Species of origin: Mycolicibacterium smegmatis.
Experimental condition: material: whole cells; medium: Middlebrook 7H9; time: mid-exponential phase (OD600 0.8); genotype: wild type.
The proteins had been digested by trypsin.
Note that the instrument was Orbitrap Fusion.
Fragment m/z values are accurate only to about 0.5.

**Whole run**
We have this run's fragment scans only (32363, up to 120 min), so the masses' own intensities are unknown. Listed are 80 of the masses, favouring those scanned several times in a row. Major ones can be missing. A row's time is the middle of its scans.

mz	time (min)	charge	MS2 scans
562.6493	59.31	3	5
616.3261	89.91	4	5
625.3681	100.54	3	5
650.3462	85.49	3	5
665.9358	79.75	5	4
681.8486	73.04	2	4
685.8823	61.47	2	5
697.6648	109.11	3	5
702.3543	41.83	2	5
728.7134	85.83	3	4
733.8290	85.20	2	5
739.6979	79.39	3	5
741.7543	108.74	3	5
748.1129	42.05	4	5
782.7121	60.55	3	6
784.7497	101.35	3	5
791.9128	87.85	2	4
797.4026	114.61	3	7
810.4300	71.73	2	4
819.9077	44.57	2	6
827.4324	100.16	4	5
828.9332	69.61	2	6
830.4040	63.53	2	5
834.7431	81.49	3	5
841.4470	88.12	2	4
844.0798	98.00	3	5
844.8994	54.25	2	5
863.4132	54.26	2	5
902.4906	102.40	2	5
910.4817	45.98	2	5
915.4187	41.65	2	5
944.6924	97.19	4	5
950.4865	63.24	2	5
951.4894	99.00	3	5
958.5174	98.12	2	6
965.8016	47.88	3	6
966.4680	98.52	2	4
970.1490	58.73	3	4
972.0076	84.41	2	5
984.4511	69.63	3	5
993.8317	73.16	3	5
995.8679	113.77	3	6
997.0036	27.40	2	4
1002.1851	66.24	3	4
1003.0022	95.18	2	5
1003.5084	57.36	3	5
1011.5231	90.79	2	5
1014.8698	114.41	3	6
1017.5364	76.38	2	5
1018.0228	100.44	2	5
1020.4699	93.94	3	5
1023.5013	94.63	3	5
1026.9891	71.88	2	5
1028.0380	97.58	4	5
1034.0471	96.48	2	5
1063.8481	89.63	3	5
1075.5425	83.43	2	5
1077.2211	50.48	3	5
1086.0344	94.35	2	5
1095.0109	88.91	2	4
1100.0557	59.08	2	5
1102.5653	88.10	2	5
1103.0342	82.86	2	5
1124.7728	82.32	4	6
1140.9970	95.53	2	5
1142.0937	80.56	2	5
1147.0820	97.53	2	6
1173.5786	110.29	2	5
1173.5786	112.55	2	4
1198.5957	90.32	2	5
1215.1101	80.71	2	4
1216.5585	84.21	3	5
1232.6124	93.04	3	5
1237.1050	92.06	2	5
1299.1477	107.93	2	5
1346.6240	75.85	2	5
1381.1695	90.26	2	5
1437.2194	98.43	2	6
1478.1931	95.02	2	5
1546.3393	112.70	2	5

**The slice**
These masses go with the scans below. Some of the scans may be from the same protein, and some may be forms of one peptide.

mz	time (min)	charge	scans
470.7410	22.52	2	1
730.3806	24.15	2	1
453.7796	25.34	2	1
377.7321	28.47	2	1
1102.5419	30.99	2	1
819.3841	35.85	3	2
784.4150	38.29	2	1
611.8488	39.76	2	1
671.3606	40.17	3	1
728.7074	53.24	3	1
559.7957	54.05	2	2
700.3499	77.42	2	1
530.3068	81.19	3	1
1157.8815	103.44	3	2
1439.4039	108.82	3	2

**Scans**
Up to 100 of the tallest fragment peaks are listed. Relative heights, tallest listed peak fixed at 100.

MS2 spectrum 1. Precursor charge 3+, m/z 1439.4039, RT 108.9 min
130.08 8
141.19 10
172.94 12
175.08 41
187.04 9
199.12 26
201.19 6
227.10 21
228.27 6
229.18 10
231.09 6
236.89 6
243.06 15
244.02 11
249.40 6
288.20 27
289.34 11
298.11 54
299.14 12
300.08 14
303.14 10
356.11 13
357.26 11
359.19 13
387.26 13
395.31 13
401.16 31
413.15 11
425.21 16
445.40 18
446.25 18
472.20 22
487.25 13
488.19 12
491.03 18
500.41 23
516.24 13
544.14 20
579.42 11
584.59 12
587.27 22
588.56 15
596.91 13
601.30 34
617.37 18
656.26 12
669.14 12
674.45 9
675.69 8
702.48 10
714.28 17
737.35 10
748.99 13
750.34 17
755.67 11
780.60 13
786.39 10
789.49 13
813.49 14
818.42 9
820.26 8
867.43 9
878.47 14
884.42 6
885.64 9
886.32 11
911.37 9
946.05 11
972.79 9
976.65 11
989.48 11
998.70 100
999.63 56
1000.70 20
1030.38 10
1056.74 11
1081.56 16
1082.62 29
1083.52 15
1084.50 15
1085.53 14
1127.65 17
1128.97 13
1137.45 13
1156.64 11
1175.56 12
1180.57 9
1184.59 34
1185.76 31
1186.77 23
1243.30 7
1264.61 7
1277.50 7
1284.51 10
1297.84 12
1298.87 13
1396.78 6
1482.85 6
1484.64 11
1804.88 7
Proposed sequence: IDDGALEVALGDDKVTGLSVPEAFVGYTGELGEPQWSVLLR, probability 90%
Assignments:
m/z 175.08: y1
m/z 288.20: y2
m/z 500.41: y4
m/z 587.27: y5
m/z 387.26: y6^2
m/z 998.70: y8
m/z 1127.65: y9
m/z 1184.59: y10
m/z 1297.84: y11
m/z 1804.88: y16
m/z 229.18: b2
m/z 401.16: b4
m/z 472.20: b5
m/z 236.89: b5^2
m/z 714.28: b7
m/z 813.49: b8
m/z 884.42: b9
m/z 1284.51: b13
m/z 999.63: y8 iso1
m/z 1185.76: y10 iso1

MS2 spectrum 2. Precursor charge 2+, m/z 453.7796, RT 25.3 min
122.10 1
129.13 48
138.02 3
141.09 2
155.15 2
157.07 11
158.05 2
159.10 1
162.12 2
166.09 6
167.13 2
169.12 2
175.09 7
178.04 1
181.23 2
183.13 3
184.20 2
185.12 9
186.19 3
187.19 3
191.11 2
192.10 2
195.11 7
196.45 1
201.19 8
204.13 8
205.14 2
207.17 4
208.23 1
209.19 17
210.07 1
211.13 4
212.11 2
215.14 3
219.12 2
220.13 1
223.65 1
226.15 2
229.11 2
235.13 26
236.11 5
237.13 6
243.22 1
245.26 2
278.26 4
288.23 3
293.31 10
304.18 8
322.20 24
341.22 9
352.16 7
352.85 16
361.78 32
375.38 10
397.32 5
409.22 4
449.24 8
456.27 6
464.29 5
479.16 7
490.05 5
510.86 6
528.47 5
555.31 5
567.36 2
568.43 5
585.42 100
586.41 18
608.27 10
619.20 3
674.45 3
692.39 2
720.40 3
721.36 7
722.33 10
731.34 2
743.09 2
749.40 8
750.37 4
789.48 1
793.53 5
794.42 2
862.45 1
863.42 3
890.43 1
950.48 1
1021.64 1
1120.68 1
Proposed sequence: IAHPLISR, probability 99%
Assignments:
m/z 175.09: y1
m/z 375.38: y3
m/z 585.42: y5
m/z 293.31: y5^2
m/z 722.33: y6
m/z 361.78: y6^2
m/z 793.53: y7
m/z 397.32: y7^2
m/z 185.12: b2
m/z 322.20: b3
m/z 567.36: y5-H2O
m/z 568.43: y5-NH3
m/z 352.85: y6-H2O^2
m/z 304.18: b3-H2O
m/z 201.19: b4-H2O^2
m/z 157.07: y1-H2O or a2
m/z 586.41: y5 iso1
m/z 794.42: y7 iso1

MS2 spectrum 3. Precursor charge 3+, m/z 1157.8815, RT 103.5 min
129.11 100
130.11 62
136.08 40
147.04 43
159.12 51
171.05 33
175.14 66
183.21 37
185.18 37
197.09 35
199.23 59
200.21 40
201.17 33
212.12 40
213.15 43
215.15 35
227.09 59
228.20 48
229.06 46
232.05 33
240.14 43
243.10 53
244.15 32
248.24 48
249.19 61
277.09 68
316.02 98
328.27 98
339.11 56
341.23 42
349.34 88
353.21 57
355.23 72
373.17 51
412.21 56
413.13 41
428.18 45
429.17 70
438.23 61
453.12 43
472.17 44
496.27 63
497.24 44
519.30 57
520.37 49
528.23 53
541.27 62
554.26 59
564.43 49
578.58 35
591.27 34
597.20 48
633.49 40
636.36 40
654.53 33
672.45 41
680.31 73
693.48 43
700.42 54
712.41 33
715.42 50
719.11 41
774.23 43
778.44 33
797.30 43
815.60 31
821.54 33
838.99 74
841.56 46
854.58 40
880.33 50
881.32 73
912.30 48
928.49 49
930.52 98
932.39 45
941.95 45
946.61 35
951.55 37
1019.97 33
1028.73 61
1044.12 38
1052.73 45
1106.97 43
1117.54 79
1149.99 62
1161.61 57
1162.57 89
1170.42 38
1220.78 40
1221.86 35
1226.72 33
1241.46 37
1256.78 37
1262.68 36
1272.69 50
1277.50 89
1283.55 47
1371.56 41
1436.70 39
Proposed sequence: EFIEKPADPPGTPDDPEQTFVSMGNYIFTTK, probability 90%
Assignments:
m/z 147.04: y1
m/z 248.24: y2
m/z 349.34: y3
m/z 496.27: y4
m/z 1161.61: y10
m/z 277.09: b2
m/z 519.30: b4
m/z 815.60: b7
m/z 930.52: b8
m/z 249.19: a2
m/z 136.08: Y immonium

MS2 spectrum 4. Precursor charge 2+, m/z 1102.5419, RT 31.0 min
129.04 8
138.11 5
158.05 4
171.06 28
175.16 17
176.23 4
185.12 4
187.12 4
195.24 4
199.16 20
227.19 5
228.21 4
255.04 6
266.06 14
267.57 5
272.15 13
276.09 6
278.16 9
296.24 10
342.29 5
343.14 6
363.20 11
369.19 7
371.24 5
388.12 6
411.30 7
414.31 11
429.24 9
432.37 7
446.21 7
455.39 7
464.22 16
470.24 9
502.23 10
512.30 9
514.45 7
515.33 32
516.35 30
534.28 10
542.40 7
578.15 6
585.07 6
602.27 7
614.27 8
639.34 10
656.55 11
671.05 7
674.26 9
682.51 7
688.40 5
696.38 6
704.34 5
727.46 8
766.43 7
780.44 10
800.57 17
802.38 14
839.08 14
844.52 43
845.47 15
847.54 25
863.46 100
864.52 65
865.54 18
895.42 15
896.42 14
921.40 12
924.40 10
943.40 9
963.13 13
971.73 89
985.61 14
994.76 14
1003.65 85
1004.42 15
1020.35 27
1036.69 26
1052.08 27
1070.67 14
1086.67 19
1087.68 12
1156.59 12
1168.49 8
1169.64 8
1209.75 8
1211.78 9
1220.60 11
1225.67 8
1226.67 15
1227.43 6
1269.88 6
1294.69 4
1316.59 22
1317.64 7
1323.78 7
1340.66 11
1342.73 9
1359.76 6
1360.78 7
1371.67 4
Proposed sequence: TPPPAPANSSQAPTTM[Oxidation]GPAAAPR, probability 99%
Assignments:
m/z 175.16: y1
m/z 272.15: y2
m/z 343.14: y3
m/z 414.31: y4
m/z 639.34: y7
m/z 1156.59: y12
m/z 1371.67: y14
m/z 1003.65: y21^2
m/z 1052.08: y22^2
m/z 199.16: b2
m/z 296.24: b3
m/z 464.22: b5
m/z 158.05: y1-NH3
m/z 278.16: b3-H2O
m/z 446.21: b5-H2O
m/z 614.27: b7-H2O
m/z 171.06: a2

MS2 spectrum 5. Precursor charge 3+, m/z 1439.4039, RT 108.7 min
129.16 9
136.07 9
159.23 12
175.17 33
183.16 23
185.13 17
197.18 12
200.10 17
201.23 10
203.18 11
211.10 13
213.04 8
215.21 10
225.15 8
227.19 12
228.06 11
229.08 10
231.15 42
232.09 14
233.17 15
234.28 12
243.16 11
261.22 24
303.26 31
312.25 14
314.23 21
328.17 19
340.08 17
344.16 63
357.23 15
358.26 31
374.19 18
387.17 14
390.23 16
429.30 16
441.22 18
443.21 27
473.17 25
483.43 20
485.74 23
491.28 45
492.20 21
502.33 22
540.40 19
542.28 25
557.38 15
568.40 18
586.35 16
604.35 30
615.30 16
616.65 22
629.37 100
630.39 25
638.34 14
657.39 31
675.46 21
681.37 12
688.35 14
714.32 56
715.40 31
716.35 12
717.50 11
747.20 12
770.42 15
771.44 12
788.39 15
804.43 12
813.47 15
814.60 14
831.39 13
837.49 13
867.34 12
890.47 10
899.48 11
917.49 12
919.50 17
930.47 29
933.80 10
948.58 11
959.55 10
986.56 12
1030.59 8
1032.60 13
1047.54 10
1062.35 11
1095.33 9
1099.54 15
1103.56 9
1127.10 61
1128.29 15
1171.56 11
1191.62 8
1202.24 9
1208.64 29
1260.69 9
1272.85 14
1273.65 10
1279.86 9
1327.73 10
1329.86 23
Proposed sequence: TEIFILAESLGGVESLIEYPGAMTHASTAGSQLEVPDDLVR, probability 90%
Assignments:
m/z 175.17: y1
m/z 387.17: y3
m/z 502.33: y4
m/z 714.32: y6
m/z 813.47: y7
m/z 1327.73: y12
m/z 1272.85: y24^2
m/z 231.15: b2
m/z 344.16: b3
m/z 491.28: b4
m/z 604.35: b5
m/z 788.39: b7
m/z 917.49: b8
m/z 586.35: b5-H2O
m/z 770.42: b7-H2O
m/z 899.48: b8-H2O
m/z 986.56: b9-H2O
m/z 203.18: a2
m/z 136.07: Y immonium
m/z 715.40: y6 iso1

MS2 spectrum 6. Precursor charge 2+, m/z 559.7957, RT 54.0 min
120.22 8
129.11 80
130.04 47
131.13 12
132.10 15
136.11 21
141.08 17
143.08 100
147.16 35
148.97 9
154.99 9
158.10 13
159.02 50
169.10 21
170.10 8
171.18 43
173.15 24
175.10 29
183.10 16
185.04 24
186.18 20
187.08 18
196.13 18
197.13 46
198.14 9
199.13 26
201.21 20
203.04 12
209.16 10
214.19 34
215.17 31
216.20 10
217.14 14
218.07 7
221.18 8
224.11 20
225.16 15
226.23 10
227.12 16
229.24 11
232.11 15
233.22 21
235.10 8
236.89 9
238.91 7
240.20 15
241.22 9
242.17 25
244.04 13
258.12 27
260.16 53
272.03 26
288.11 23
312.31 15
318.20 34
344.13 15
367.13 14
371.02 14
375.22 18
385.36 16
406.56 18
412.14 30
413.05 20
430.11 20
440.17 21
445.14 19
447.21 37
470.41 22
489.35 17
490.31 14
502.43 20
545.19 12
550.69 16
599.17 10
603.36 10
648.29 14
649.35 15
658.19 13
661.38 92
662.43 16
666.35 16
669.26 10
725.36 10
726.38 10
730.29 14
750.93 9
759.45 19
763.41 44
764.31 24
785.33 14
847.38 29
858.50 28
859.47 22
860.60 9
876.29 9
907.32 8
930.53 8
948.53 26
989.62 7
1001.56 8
Proposed sequence: GLTWTIEGNK, probability 99%
Assignments:
m/z 147.16: y1
m/z 318.20: y3
m/z 447.21: y4
m/z 661.38: y6
m/z 847.38: y7
m/z 948.53: y8
m/z 171.18: b2
m/z 858.50: b8
m/z 129.11: y1-H2O
m/z 930.53: y8-H2O
m/z 440.17: b4-H2O
m/z 143.08: a2
m/z 159.02: W immonium
m/z 662.43: y6 iso1

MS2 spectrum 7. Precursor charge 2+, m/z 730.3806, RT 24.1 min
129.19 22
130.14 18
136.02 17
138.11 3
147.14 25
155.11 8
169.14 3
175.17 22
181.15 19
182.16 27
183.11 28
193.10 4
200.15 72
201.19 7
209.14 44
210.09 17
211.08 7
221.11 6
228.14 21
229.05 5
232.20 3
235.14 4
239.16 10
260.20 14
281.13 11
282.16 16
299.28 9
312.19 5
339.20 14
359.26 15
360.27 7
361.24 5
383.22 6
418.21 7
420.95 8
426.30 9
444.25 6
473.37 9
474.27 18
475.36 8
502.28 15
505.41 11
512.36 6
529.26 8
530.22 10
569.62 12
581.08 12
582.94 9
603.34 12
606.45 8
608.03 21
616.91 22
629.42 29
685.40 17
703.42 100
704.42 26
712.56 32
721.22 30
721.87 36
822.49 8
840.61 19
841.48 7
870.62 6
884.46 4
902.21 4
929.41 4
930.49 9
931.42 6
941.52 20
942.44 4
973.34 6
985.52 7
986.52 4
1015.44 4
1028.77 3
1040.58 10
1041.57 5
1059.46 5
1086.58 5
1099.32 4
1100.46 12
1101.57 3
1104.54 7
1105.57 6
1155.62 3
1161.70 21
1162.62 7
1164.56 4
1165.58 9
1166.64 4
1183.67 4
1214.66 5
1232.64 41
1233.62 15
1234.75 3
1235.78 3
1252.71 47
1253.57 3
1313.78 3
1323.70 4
Proposed sequence: QVAGYTHPTSGTIK, probability 99%
Assignments:
m/z 147.14: y1
m/z 260.20: y2
m/z 361.24: y3
m/z 418.21: y4
m/z 505.41: y5
m/z 606.45: y6
m/z 703.42: y7
m/z 840.61: y8
m/z 420.95: y8^2
m/z 941.52: y9
m/z 1104.54: y10
m/z 1161.70: y11
m/z 1232.64: y12
m/z 616.91: y12^2
m/z 228.14: b2
m/z 299.28: b3
m/z 129.19: y1-H2O
m/z 685.40: y7-H2O
m/z 822.49: y8-H2O
m/z 1086.58: y10-H2O
m/z 1214.66: y12-H2O
m/z 281.13: b3-H2O
m/z 282.16: b3-NH3
m/z 339.20: b4-NH3
m/z 502.28: b5-NH3
m/z 603.34: b6-NH3
m/z 200.15: a2
m/z 721.87: precursor-H2O^2
m/z 136.02: Y immonium
m/z 704.42: y7 iso1
m/z 841.48: y8 iso1
m/z 942.44: y9 iso1
m/z 1105.57: y10 iso1
m/z 1162.62: y11 iso1
m/z 1233.62: y12 iso1

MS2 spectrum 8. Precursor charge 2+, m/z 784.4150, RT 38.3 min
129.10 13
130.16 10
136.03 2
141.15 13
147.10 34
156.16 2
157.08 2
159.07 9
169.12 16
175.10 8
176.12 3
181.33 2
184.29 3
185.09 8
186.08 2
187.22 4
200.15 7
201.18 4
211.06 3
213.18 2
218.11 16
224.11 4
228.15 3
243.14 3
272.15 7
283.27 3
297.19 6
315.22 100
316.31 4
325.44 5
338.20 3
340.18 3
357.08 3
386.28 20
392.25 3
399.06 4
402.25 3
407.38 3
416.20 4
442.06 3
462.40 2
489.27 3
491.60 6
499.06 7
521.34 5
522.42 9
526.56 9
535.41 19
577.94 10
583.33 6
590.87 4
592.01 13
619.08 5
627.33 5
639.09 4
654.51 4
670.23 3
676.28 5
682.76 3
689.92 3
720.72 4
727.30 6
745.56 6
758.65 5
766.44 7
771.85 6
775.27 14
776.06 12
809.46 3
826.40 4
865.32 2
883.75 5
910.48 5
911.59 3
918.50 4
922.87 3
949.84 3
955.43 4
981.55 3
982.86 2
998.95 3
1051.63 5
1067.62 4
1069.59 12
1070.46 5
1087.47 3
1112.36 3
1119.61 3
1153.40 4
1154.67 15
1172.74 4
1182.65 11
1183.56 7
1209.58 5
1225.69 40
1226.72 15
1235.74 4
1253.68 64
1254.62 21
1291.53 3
Proposed sequence: WPIRGESENLAPAK, probability 99%
Assignments:
m/z 147.10: y1
m/z 218.11: y2
m/z 315.22: y3
m/z 386.28: y4
m/z 826.40: b7
m/z 955.43: b8
m/z 1069.59: b9
m/z 1182.65: b10
m/z 592.01: b10^2
m/z 1253.68: b11
m/z 129.10: y1-H2O
m/z 200.15: y2-H2O
m/z 297.19: y3-H2O
m/z 809.46: b7-NH3
m/z 1051.63: b9-H2O
m/z 1235.74: b11-H2O
m/z 1225.69: a11
m/z 535.41: b4-H2O or b9^2
m/z 1154.67: a10 or y11-NH3
m/z 775.27: precursor-H2O^2
m/z 1070.46: b9 iso1
m/z 1183.56: b10 iso1
m/z 1254.62: b11 iso1

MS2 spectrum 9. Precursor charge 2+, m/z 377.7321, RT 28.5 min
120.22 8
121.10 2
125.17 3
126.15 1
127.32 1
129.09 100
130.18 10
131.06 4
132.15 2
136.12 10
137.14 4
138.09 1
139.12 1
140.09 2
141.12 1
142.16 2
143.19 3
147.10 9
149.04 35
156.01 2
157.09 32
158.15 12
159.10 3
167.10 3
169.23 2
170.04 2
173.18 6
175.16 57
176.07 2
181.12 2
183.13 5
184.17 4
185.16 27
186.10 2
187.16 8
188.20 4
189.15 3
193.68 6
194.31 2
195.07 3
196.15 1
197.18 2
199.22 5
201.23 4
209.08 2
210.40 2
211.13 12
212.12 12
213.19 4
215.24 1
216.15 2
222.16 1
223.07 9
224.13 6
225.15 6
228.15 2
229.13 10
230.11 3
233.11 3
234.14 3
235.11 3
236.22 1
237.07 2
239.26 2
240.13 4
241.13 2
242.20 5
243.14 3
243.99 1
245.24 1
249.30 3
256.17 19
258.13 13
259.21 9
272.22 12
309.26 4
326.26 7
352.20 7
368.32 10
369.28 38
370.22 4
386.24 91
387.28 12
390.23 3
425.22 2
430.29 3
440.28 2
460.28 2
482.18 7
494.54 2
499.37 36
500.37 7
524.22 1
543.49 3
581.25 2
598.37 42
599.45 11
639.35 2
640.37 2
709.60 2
Proposed sequence: GVVIPNR, probability 98%
Assignments:
m/z 175.16: y1
m/z 386.24: y3
m/z 499.37: y4
m/z 598.37: y5
m/z 157.09: b2
m/z 256.17: b3
m/z 272.22: y2-NH3
m/z 368.32: y3-H2O
m/z 129.09: a2
m/z 387.28: y3 iso1
m/z 500.37: y4 iso1
m/z 599.45: y5 iso1

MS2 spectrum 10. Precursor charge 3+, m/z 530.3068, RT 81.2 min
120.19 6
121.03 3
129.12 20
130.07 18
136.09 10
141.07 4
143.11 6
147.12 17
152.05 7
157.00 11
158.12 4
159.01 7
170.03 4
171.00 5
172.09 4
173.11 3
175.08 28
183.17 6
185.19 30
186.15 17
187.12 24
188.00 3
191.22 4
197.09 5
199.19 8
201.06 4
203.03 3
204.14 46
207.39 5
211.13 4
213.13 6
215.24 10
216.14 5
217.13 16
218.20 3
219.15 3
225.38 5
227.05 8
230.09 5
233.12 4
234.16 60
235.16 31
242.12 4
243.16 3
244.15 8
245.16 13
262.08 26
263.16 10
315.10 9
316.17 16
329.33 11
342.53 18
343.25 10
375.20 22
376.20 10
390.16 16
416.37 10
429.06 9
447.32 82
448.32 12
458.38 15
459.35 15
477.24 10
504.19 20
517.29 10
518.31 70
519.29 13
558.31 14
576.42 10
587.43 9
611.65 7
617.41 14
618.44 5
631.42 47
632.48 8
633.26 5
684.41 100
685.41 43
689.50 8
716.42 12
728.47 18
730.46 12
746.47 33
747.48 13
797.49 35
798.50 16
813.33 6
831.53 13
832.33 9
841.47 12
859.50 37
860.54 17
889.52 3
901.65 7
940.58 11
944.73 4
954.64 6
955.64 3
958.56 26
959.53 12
Proposed sequence: ELPHVLGIVLAGGEGK, probability 99%
Assignments:
m/z 147.12: y1
m/z 204.14: y2
m/z 390.16: y4
m/z 447.32: y5
m/z 518.31: y6
m/z 631.42: y7
m/z 477.24: b4
m/z 576.42: b5
m/z 689.50: b6
m/z 746.47: b7
m/z 859.50: b8
m/z 958.56: b9
m/z 129.12: y1-H2O
m/z 187.12: y2-NH3
m/z 558.31: b5-H2O
m/z 728.47: b7-H2O
m/z 940.58: b9-H2O
m/z 684.41: b14-H2O^2
m/z 316.17: y3-NH3 or y7^2
m/z 730.46: y8 or y15^2
m/z 448.32: y5 iso1
m/z 519.29: y6 iso1
m/z 632.48: y7 iso1
m/z 747.48: b7 iso1
m/z 860.54: b8 iso1
m/z 959.53: b9 iso1

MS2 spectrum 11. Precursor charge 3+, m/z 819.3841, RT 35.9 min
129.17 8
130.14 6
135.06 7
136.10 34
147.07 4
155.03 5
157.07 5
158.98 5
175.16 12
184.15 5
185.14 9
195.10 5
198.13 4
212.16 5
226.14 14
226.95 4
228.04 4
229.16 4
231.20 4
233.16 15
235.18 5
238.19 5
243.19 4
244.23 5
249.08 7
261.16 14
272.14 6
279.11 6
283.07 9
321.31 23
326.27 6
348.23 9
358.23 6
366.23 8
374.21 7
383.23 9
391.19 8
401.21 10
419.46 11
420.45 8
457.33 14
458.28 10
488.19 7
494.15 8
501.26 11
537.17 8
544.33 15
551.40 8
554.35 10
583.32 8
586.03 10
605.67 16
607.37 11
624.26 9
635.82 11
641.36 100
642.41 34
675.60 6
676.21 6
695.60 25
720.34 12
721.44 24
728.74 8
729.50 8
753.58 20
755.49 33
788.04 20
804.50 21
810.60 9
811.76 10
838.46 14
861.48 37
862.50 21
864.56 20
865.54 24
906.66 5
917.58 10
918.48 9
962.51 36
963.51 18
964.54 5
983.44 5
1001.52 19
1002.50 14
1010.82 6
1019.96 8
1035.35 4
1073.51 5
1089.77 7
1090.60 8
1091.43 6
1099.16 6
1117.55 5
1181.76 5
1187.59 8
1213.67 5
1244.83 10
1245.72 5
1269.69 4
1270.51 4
Proposed sequence: YPSAPQHGYPNGPQTGYPSGPQR, probability 99%
Assignments:
m/z 175.16: y1
m/z 457.33: y4
m/z 229.16: y4^2
m/z 544.33: y5
m/z 641.36: y6
m/z 321.31: y6^2
m/z 804.50: y7
m/z 861.48: y8
m/z 962.51: y9
m/z 1090.60: y10
m/z 1187.59: y11
m/z 261.16: b2
m/z 348.23: b3
m/z 1001.52: b9
m/z 501.26: b9^2
m/z 1269.69: b12
m/z 383.23: y3-NH3
m/z 1073.51: y10-NH3
m/z 243.19: b2-H2O
m/z 401.21: b4-H2O
m/z 983.44: b9-H2O
m/z 233.16: a2
m/z 838.46: b8 or y16^2
m/z 1019.96: b20-H2O^2 or y19^2
m/z 136.10: Y immonium
m/z 642.41: y6 iso1
m/z 862.50: y8 iso1
m/z 963.51: y9 iso1
m/z 1002.50: b9 iso1
m/z 1091.43: y10 iso1

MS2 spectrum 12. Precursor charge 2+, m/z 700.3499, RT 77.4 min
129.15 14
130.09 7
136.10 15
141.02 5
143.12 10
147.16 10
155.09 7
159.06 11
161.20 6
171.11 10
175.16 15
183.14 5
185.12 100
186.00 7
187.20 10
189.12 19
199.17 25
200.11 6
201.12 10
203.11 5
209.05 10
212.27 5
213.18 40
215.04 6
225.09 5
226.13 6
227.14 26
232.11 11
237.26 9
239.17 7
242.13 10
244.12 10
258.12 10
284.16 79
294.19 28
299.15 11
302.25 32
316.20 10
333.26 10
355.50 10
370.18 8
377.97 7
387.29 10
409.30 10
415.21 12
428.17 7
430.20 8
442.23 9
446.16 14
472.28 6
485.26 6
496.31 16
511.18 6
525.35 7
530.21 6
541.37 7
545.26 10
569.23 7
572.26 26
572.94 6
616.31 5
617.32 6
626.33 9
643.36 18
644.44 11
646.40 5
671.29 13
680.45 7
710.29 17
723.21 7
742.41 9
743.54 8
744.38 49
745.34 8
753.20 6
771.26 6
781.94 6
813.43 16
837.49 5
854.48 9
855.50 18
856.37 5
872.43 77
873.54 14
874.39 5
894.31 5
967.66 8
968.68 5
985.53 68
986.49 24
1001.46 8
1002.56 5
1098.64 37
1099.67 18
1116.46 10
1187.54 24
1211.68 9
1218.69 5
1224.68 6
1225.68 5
Proposed sequence: LVADGMAAVYDFK, probability 99%
Assignments:
m/z 147.16: y1
m/z 294.19: y2
m/z 409.30: y3
m/z 572.26: y4
m/z 671.29: y5
m/z 742.41: y6
m/z 813.43: y7
m/z 1001.46: y9
m/z 1116.46: y10
m/z 1187.54: y11
m/z 213.18: b2
m/z 284.16: b3
m/z 129.15: y1-H2O
m/z 569.23: b6-H2O
m/z 185.12: a2
m/z 428.17: a5
m/z 136.10: Y immonium
m/z 1002.56: y9 iso1

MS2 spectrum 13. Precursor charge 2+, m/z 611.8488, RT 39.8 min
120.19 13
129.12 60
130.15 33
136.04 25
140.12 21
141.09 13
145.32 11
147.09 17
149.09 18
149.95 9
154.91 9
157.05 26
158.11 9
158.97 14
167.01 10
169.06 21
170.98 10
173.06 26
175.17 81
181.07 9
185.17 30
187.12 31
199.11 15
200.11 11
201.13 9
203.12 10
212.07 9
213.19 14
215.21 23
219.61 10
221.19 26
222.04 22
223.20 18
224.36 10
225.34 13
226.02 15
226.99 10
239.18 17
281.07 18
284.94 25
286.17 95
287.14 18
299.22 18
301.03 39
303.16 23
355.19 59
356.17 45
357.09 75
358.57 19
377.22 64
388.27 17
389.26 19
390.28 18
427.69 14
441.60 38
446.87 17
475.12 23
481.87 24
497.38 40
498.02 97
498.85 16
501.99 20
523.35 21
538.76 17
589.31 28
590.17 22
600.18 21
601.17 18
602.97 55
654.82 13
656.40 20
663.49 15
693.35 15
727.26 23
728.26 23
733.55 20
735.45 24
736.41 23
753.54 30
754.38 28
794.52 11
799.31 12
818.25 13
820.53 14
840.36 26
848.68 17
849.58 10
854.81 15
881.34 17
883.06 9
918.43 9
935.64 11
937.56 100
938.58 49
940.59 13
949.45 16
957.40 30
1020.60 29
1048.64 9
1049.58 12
Proposed sequence: [Acetyl]-SRPSPPALTVR, probability 99%
Assignments:
m/z 175.17: y1
m/z 656.40: y6
m/z 753.54: y7
m/z 377.22: y7^2
m/z 937.56: y9
m/z 286.17: b2
m/z 735.45: b7
m/z 949.45: b9
m/z 1048.64: b10
m/z 355.19: a3
m/z 602.97: precursor-H2O^2
m/z 938.58: y9 iso1

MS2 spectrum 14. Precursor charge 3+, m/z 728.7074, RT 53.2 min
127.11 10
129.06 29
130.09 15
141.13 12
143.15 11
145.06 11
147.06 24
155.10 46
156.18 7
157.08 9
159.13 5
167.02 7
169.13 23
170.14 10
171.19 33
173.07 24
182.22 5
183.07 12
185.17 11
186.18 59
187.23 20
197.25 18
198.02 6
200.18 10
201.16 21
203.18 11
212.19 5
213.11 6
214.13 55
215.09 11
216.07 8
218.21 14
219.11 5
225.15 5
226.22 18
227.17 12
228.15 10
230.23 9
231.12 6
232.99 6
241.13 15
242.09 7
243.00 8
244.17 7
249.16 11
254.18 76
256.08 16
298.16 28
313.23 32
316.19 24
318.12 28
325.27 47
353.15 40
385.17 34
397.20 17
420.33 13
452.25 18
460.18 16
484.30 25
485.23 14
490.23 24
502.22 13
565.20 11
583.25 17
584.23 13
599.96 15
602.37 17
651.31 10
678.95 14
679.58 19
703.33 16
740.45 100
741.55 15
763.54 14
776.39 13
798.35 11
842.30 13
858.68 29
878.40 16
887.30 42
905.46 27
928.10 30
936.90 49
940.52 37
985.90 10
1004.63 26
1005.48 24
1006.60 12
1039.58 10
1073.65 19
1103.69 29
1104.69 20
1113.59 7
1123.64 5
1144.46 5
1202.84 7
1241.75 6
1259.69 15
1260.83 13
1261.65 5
Proposed sequence: NVVVGPGEMVGVDLDKDRER, probability 99%
Assignments:
m/z 460.18: y3
m/z 703.33: y5
m/z 1202.84: y10
m/z 651.31: y11^2
m/z 858.68: y15^2
m/z 887.30: y16^2
m/z 936.90: y17^2
m/z 985.90: y18^2
m/z 214.13: b2
m/z 313.23: b3
m/z 1039.58: b11
m/z 452.25: b5-NH3
m/z 186.18: a2
m/z 157.08: y1-H2O or b3^2

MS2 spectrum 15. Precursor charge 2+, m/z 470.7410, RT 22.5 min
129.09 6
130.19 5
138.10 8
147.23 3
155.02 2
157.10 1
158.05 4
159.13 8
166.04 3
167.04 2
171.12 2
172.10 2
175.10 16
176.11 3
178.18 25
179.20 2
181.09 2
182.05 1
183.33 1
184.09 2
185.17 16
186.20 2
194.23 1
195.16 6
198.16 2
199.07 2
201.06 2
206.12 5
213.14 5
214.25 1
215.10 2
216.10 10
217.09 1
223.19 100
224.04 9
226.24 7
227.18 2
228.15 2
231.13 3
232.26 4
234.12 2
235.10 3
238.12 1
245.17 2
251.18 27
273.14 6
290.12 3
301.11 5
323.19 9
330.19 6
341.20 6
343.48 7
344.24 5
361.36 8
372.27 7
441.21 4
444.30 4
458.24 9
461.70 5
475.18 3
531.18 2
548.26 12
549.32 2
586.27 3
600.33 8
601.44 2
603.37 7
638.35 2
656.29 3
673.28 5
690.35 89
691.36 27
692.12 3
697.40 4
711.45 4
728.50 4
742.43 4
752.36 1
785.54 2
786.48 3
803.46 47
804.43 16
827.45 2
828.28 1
Proposed sequence: HISQNWR, probability 99%
Assignments:
m/z 175.10: y1
m/z 361.36: y2
m/z 475.18: y3
m/z 603.37: y4
m/z 690.35: y5
m/z 803.46: y6
m/z 251.18: b2
m/z 458.24: y3-NH3
m/z 586.27: y4-NH3
m/z 786.48: y6-NH3
m/z 223.19: a2
m/z 159.13: W immonium
m/z 691.36: y5 iso1
m/z 804.43: y6 iso1

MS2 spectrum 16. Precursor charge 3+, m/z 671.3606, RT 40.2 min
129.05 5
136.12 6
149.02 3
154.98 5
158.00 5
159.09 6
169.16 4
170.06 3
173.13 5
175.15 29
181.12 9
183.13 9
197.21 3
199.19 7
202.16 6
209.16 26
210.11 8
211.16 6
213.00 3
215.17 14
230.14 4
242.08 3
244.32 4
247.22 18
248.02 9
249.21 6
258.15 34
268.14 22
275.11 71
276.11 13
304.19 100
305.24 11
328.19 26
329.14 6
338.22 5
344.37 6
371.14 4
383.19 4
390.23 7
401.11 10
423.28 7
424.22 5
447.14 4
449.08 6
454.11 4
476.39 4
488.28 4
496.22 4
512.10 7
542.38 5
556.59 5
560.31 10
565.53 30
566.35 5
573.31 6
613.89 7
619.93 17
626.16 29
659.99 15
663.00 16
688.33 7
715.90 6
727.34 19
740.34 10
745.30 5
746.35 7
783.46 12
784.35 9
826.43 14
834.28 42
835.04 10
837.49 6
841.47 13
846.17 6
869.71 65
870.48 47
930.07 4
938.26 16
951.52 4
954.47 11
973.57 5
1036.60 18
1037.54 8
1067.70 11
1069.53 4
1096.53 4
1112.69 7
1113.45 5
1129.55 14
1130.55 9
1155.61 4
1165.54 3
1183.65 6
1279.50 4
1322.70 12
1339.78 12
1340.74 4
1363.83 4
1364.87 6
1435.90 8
Proposed sequence: HHATLIPLPGGTEIRDER, probability 99%
Assignments:
m/z 175.15: y1
m/z 304.19: y2
m/z 688.33: y5
m/z 1129.55: y10
m/z 565.53: y10^2
m/z 1339.78: y12
m/z 727.34: y13^2
m/z 783.46: y14^2
m/z 834.28: y15^2
m/z 869.71: y16^2
m/z 938.26: y17^2
m/z 275.11: b2
m/z 447.14: b4
m/z 560.31: b5
m/z 663.00: b13^2
m/z 401.11: y3-H2O
m/z 1322.70: y12-NH3
m/z 542.38: b5-H2O
m/z 247.22: a2
m/z 1130.55: y10 iso1
m/z 1340.74: y12 iso1

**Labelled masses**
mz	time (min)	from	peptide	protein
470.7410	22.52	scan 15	HISQNWR	glgC
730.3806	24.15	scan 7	QVAGYTHPTSGTIK	Conserved transmembrane ATP-binding protein ABC transporter (I7G4H0)
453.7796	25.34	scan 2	IAHPLISR	Conserved transmembrane ATP-binding protein ABC transporter (I7G4H0)
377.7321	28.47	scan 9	GVVIPNR	Conserved transmembrane ATP-binding protein ABC transporter (I7G4H0)
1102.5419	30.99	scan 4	TPPPAPANSSQAPTTM[Oxidation]GPAAAPR	Conserved transmembrane ATP-binding protein ABC transporter (I7G4H0)
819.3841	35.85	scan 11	YPSAPQHGYPNGPQTGYPSGPQR	Conserved transmembrane ATP-binding protein ABC transporter (I7G4H0)
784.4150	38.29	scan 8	WPIRGESENLAPAK	glgC
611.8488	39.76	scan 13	[Acetyl]-SRPSPPALTVR	Conserved transmembrane ATP-binding protein ABC transporter (I7G4H0)
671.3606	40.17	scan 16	HHATLIPLPGGTEIRDER	Conserved transmembrane ATP-binding protein ABC transporter (I7G4H0)
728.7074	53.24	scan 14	NVVVGPGEMVGVDLDKDRER	glgC
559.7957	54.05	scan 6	GLTWTIEGNK	Conserved transmembrane ATP-binding protein ABC transporter (I7G4H0)
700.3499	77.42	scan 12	LVADGMAAVYDFK	glgC
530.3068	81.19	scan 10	ELPHVLGIVLAGGEGK	glgC
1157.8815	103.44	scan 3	EFIEKPADPPGTPDDPEQTFVSMGNYIFTTK	glgC
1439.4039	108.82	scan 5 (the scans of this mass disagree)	TEIFILAESLGGVESLIEYPGAMTHASTAGSQLEVPDDLVR	-

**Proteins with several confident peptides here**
- Scans 2, 4, 6, 7, 9, 11, 13 and 16: 8 peptides of Conserved transmembrane ATP-binding protein ABC transporter (MSMEI_1603, I7G4H0). These scans cover residues 5-15, 41-48, 160-182, 211-233, 283-300, 356-365, 397-410 and 766-772 of its 902 residues.
- Scans 3, 8, 10, 12, 14 and 15: 6 peptides of Glucose-1-phosphate adenylyltransferase (glgC, A0R2E1). These scans cover residues 3-18, 70-76, 176-206, 233-245, 290-303 and 368-387 of its 404 residues.